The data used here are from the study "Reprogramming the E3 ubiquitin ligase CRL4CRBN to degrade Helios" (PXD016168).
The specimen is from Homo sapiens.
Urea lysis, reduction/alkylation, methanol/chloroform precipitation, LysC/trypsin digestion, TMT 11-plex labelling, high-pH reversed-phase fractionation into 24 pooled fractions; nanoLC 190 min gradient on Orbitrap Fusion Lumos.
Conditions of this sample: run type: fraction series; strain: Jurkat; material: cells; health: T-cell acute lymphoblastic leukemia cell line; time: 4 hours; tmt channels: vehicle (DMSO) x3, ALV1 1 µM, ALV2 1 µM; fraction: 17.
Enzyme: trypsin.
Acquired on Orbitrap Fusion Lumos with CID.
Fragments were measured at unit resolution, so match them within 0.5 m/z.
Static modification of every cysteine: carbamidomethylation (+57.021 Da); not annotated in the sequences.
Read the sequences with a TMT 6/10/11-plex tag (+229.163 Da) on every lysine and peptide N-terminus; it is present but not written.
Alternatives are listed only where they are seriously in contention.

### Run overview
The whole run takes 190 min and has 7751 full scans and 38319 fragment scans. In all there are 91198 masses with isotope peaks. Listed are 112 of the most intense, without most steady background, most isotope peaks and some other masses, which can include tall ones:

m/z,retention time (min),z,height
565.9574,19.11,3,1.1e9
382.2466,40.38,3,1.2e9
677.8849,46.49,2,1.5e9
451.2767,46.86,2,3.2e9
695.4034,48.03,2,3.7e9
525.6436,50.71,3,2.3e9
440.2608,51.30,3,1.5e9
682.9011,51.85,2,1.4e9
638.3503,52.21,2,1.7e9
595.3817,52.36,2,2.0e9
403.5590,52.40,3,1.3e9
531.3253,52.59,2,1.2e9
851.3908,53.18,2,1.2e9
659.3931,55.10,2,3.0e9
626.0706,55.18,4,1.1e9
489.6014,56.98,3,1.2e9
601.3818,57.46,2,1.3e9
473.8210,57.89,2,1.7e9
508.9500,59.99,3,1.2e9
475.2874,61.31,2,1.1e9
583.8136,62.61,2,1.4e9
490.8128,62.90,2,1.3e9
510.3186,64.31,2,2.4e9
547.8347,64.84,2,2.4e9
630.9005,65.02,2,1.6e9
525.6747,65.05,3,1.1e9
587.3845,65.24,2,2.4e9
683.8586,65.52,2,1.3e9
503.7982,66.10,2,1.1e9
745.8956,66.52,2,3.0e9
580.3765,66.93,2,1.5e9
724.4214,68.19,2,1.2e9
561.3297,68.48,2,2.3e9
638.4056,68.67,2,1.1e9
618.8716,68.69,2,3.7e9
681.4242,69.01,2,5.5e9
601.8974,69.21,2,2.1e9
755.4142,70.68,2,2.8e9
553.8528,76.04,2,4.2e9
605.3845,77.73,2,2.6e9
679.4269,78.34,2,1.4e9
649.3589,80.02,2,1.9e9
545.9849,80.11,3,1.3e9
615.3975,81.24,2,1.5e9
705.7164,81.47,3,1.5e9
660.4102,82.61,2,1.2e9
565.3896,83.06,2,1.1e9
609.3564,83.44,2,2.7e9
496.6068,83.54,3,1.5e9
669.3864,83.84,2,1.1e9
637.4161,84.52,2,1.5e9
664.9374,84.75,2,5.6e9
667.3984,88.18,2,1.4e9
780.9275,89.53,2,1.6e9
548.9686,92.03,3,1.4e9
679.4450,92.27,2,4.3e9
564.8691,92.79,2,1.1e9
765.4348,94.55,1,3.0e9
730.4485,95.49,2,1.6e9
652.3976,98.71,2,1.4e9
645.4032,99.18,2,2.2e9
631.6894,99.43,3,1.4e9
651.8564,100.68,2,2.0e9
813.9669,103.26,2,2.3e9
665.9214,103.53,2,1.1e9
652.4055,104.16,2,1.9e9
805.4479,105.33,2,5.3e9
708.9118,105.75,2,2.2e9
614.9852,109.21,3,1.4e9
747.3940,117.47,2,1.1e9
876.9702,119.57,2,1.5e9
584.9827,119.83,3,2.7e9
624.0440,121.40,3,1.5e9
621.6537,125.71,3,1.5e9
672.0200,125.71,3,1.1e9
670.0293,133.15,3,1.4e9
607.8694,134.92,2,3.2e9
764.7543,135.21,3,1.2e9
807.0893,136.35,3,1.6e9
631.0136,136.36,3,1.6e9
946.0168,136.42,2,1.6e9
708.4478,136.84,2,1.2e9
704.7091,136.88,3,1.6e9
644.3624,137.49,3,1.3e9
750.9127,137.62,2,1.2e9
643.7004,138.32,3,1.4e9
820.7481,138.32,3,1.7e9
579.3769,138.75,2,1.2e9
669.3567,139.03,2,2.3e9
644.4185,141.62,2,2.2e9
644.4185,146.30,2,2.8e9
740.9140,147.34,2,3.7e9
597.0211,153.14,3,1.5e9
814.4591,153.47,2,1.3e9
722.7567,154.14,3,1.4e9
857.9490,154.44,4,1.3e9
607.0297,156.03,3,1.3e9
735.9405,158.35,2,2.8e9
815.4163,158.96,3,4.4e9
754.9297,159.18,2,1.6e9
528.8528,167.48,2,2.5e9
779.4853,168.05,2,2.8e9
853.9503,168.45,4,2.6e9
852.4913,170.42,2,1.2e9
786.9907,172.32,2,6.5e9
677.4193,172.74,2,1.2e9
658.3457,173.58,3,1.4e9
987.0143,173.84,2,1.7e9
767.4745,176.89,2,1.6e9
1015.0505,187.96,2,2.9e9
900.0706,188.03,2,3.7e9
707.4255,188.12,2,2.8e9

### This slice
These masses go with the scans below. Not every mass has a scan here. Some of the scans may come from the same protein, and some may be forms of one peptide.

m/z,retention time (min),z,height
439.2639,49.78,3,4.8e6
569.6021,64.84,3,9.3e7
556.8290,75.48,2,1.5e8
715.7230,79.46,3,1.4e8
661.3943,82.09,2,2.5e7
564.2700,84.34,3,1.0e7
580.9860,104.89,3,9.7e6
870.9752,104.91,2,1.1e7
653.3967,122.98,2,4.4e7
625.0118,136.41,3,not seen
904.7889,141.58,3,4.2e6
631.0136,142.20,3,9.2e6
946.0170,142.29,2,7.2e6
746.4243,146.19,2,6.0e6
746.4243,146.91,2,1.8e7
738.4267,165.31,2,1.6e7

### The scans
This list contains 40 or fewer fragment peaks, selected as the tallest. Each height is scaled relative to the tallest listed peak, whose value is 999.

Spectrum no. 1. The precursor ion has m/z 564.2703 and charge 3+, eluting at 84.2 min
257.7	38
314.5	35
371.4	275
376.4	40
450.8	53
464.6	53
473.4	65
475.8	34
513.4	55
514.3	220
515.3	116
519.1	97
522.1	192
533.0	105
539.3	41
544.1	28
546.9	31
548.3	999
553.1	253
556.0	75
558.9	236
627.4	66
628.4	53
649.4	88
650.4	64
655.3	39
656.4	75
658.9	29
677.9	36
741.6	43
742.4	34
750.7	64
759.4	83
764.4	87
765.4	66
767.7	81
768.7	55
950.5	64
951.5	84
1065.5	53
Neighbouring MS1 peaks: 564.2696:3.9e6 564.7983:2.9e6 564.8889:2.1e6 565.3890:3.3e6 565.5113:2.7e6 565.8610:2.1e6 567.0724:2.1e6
Best candidate: FHINWDNNMDR, 99%
Peak identities: b2++ 257.7, b3++ 314.5, b4++ 371.4, b5++ 464.6, y7++ 475.8, b2 514.3, b6++ 522.1, y8++ 533.0, b3 627.4, y5 649.4, b4 741.6, y6 764.4, y7 950.5

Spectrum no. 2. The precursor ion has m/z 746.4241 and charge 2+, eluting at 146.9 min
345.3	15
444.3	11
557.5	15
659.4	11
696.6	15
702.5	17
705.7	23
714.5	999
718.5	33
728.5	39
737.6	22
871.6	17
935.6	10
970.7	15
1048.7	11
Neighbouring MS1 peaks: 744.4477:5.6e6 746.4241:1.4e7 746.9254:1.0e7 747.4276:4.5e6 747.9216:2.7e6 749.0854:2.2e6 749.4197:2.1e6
Best candidate: DVLSNLVM(ox)ISR, 90%
Peak identities: b1 345.3, b2 444.3, b3 557.5, parent-H2O++ 737.6, b6 871.6, b7 970.7

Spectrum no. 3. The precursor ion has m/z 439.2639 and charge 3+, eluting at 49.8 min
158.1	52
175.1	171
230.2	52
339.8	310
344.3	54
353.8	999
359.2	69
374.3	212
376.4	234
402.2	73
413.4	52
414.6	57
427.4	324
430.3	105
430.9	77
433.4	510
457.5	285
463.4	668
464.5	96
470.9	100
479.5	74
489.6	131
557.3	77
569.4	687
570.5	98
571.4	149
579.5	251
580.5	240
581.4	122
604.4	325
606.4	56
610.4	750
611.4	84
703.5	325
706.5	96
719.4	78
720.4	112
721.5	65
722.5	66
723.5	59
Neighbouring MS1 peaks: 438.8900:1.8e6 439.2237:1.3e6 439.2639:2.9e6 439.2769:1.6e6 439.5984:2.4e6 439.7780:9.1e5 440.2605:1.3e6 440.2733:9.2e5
Best candidate: EPLHFSK, 99%
Peak identities: b4++ 353.8, b1 359.2, y4++ 374.3, y1 376.4, b5++ 427.4, y5++ 430.9, parent-H2O+++ 433.4, y2 463.4, y2 isotope 464.5, b6++ 470.9, y6++ 479.5, b3 569.4, b3 isotope 570.5, y3 610.4, y3 isotope 611.4, b4 706.5

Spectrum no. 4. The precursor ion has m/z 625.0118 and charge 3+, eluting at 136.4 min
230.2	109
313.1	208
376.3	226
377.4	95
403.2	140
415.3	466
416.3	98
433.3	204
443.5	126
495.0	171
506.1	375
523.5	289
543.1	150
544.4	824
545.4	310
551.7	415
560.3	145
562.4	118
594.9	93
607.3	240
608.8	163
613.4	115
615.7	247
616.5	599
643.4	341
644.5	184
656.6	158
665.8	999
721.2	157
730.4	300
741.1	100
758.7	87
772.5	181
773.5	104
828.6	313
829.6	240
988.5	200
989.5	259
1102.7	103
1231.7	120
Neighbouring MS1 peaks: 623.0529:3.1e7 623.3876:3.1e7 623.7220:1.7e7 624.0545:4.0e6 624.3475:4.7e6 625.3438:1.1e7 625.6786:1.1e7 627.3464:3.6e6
Best candidate: EIADGLCLEVE(-h2o)GK, 70%; or EIADGLCLE(-h2o)VEGK, 5%
Peak identities for the leading candidate: y1 376.3, y2 433.3, y6++ 443.5, b7++ 495.0, y7++ 523.5, y3 544.4, y3 isotope 545.4, b8++ 551.7, y9++ 608.8, b9++ 615.7, y4 643.4, y4 isotope 644.5, y10++ or b10++ 665.8, b11++ 721.2, y5 772.5, y5 isotope 773.5, b6 828.6, b7 988.5

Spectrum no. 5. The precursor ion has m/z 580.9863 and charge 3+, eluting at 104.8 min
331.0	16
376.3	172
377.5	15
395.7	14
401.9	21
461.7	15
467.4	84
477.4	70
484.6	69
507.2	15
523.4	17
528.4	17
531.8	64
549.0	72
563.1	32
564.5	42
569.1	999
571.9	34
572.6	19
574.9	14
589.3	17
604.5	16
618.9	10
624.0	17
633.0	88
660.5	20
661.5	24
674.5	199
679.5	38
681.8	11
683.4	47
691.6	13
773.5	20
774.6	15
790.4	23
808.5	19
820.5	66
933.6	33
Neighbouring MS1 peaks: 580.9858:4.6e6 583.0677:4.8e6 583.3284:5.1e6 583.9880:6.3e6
Best candidate: QVFSEIEDSTK, 99%
Peak identities: y1 376.3, y1 isotope 377.5, b5-H2O++ 401.9, b6++ 467.4, y2 477.4, b7++ 531.8, y3 564.5, y8++ 569.1, b9++ 633.0, y4-H2O 661.5, b4-NH3 or b10-H2O++ 674.5, y4 679.5, y5-H2O 790.4, y5 808.5, b5 820.5, b6 933.6

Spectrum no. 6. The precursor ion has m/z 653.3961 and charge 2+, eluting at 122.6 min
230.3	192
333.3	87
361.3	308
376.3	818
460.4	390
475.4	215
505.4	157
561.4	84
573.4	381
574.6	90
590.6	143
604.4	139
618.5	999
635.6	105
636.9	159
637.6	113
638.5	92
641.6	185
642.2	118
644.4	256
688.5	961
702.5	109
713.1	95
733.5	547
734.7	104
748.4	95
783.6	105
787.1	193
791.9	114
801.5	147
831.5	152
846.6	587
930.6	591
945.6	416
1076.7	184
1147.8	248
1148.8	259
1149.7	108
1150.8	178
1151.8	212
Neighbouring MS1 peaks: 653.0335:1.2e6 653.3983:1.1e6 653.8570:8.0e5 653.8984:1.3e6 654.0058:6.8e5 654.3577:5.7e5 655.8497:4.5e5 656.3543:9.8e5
Best candidate: MVIDLEK, 99%
Peak identities: a1 333.3, b1 361.3, y1 376.3, b2 460.4, y2 505.4, b3 573.4, b3 isotope 574.6, y3 618.5, parent-H2O++ 644.4, b4 688.5, y4 733.5, y4 isotope 734.7, b5-H2O 783.6, b5 801.5, y5 846.6, b6 930.6, y6 945.6

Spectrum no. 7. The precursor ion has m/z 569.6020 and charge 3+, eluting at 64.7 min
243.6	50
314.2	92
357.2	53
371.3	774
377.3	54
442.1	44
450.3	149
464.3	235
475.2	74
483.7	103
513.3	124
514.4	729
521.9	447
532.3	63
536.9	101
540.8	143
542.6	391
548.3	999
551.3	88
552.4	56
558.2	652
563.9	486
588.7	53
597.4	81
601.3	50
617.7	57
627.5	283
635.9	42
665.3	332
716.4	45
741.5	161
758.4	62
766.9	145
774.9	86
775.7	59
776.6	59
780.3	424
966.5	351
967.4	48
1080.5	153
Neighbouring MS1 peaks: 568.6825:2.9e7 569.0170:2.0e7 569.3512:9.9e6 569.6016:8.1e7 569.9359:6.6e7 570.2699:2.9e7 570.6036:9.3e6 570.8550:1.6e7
Against scan 1, the neutral mass is about 16.00 Da heavier. Recurring here: that scan's b2, b3, b3++, b4, b4++, b5++ and b6++. Moved by the same mass, divided by the ion's charge: scan 1's y5 to 665.3, y6 to 780.3, y7 to 966.5, y7++ to 483.7, y8++ to 540.8.
Best candidate: FHINWDNNM(ox)DR, 99%
Peak identities: b3++ 314.2, b4++ 371.3, b1 377.3, b5++ 464.3, y7++ 483.7, b2 514.4, b6++ 521.9, y8++ 540.8, y4 551.3, parent-H2O+++ 563.9, y9++ 597.4, b3 627.5, b8++ 635.9, y5 665.3, b4 741.5, b10++ 766.9, y6 780.3, y7 966.5, y7 isotope 967.4, y8 1080.5

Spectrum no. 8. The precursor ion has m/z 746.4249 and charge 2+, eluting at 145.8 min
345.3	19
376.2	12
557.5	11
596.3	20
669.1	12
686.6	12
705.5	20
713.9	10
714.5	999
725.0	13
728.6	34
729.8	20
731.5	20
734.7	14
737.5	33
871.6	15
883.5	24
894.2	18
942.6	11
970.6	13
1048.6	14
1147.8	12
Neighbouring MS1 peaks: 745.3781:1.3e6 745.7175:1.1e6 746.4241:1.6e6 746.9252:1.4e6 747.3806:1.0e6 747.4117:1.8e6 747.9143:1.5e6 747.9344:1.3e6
Same precursor as scan 2. Recurring here: that scan's b1, b3, b6 and b7.
Best candidate: DVLSNLVM(ox)ISR, 90%
Peak identities: b1 345.3, b3 557.5, parent-H2O++ 737.5, b6 871.6, b7 970.6

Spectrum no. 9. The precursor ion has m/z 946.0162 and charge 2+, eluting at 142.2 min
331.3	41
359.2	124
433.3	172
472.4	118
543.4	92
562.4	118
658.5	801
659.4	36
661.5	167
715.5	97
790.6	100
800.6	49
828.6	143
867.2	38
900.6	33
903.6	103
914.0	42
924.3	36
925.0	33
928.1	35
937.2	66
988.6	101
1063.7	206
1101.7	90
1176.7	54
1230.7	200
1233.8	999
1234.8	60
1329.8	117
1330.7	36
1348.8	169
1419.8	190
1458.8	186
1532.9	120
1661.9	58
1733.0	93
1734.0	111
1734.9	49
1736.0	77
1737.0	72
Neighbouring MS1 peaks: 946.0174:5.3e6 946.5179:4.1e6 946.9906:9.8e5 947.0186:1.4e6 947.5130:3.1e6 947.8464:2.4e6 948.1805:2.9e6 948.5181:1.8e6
Best candidate: EIADGLCLEVEGK, 99%
Peak identities: a1 331.3, b1 359.2, y2 433.3, b2 472.4, b3 543.4, y3 562.4, b4 658.5, b4 isotope 659.4, y4 661.5, b5 715.5, y5 790.6, a6 800.6, b6 828.6, y6 903.6, parent-H2O++ 937.2, b7 988.6, y7 1063.7, b8 1101.7, y8 1176.7, b9 1230.7, y9 1233.8, y9 isotope 1234.8, b10 1329.8, y10 1348.8, y11 1419.8, b11 1458.8, y12 1532.9

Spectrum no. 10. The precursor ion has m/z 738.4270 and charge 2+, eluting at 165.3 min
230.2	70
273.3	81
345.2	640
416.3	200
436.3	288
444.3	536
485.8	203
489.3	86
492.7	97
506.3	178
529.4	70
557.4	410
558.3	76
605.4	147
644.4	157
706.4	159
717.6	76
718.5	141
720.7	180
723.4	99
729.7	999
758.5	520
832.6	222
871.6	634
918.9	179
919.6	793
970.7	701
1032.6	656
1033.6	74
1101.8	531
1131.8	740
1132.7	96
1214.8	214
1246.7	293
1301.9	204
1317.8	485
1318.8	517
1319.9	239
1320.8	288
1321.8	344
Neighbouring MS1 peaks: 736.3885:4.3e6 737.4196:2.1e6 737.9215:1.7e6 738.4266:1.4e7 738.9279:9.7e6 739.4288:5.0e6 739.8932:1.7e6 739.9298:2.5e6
Compared with scan 2, this peptide measures about 15.99 Da lighter. The peaks in common include that scan's b1, b2, b3, b6 and b7.
Best candidate: DVLSNLVMISR, 99%
Peak identities: b1 345.2, a2 416.3, b2 444.3, y4-NH3 489.3, y4 506.3, a3 529.4, b3 557.4, b3 isotope 558.3, y5 605.4, b4 644.4, y6 718.5, parent-H2O++ 729.7, b5 758.5, y7 832.6, b6 871.6, y8 919.6, b7 970.7, y9 1032.6, y9 isotope 1033.6, b8 1101.8, y10 1131.8, y10 isotope 1132.7, b9 1214.8, b10 1301.9

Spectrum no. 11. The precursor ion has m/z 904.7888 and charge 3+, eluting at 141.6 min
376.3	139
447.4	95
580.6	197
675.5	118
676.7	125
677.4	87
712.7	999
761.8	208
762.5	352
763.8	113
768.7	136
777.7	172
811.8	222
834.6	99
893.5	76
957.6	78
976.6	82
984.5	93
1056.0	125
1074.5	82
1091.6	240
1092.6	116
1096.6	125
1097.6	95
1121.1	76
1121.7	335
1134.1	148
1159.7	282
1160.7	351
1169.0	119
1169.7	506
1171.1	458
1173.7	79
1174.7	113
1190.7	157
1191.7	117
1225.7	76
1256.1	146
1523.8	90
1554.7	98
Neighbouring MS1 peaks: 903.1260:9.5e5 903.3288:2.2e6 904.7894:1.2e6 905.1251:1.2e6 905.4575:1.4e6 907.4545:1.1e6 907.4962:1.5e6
Best candidate: QFYDQ(deam)ALQQAVVDDDANNAK, 35%; or Q(deam)FYDQALQQAVVDDDANNAK, 35%; or QFYDQALQ(deam)QAVVDDDANNAK, 5%; or QFYDQALQQ(deam)AVVDDDANNAK, 5%
Peak identities for the leading candidate: y1 376.3, y2 447.4, y4 675.5, b10++ 712.7, b11++ 761.8, b12++ 811.8, y7 976.6, y8-NH3 1074.5, y8 1091.6, y8 isotope 1092.6, b7 1096.6, b7 isotope 1097.6, b19++ 1169.0, y9-NH3 1173.7, y9 1190.7, y9 isotope 1191.7

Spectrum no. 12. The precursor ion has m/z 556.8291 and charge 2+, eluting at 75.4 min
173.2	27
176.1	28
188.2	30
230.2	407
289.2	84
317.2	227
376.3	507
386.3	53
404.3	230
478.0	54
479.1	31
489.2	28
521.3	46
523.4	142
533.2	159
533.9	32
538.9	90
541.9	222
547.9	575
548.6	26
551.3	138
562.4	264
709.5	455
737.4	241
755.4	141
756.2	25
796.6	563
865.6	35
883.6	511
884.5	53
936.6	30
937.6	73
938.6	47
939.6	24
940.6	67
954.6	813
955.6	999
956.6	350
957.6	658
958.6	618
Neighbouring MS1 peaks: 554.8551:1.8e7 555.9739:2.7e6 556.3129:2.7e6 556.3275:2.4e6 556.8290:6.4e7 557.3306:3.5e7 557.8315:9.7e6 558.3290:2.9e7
Best candidate: unidentified

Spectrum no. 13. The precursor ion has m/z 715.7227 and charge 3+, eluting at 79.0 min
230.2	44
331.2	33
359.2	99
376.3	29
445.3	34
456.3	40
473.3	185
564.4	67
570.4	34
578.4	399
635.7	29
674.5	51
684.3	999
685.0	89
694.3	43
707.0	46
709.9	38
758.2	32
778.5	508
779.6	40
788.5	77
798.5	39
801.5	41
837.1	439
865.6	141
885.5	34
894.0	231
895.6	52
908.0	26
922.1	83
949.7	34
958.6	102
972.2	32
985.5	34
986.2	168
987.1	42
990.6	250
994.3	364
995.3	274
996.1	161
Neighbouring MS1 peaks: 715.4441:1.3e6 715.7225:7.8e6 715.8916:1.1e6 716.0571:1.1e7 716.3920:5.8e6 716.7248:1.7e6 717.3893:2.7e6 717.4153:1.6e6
Best candidate: ENPPMKPDFSQLQR, 99%
Peak identities: a1 331.2, b1 359.2, a2 445.3, b2-NH3 456.3, b2 473.3, b3 570.4, b6++ 578.4, y9++ 674.5, b8++ 684.3, parent-H2O+++ 709.9, b9++ 758.2, y6 778.5, y6 isotope 779.6, y11++ 788.5, b5 798.5, b10++ 801.5, y12++ 837.1, b11++ 865.6, y13++ 894.0, b12++ 922.1, b13++ 986.2, y8 990.6

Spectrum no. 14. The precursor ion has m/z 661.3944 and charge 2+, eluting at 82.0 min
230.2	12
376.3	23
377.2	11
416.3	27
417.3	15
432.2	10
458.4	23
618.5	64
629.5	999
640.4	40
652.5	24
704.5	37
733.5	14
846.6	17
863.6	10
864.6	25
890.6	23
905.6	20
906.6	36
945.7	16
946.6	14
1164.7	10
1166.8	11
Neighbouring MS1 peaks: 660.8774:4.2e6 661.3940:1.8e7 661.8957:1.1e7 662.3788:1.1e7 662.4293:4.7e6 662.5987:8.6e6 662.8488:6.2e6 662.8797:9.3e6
Against scan 6, this peptide measures about 16.00 Da heavier. Shared peaks include that scan's y1 and y3. Shifted by that mass: that scan's b4 to 704.5, b6 to 946.6.
Best candidate: M(ox)VIDLEK, 90%
Peak identities: y1 376.3, b2-H2O 458.4, y3 618.5, parent-H2O++ 652.5, b4 704.5, b6 946.6

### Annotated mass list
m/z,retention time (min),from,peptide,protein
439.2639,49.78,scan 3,EPLHFSK,BRCA2
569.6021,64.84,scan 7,FHINWDNNM(ox)DR,ASF1B
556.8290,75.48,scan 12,unlabelled,-
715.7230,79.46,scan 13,ENPPMKPDFSQLQR,ASF1B
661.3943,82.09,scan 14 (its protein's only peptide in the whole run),M(ox)VIDLEK,SYF2 (rests on one peptide)
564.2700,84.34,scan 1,FHINWDNNMDR,ASF1B
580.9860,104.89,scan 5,QVFSEIEDSTK,BRCA2
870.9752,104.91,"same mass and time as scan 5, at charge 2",QVFSEIEDSTK,BRCA2
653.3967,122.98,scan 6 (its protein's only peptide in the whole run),MVIDLEK,SYF2 (rests on one peptide)
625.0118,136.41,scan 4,EIADGLCLEVE(-h2o)GK (uncertain),"TPT1, if the peptide is right"
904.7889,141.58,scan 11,QFYDQ(deam)ALQQAVVDDDANNAK (site uncertain),CD81
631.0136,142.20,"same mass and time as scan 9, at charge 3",EIADGLCLEVEGK,TPT1
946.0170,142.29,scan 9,EIADGLCLEVEGK,TPT1
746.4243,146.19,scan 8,DVLSNLVM(ox)ISR,BRCA2
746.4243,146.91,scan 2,DVLSNLVM(ox)ISR,BRCA2
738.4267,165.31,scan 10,DVLSNLVMISR,BRCA2

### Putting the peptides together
- Scans 1, 7 and 13: 2 peptides of Histone chaperone ASF1B (ASF1B, Q9NVP2). These scans cover residues 124-137 and 149-159 of its 202 residues.
- Scans 2, 3, 5, 8 and 10: 3 peptides of Breast cancer type 2 susceptibility protein (BRCA2, P51587). These scans cover residues 777-787, 1998-2008 and 3053-3059 of its 3418 residues.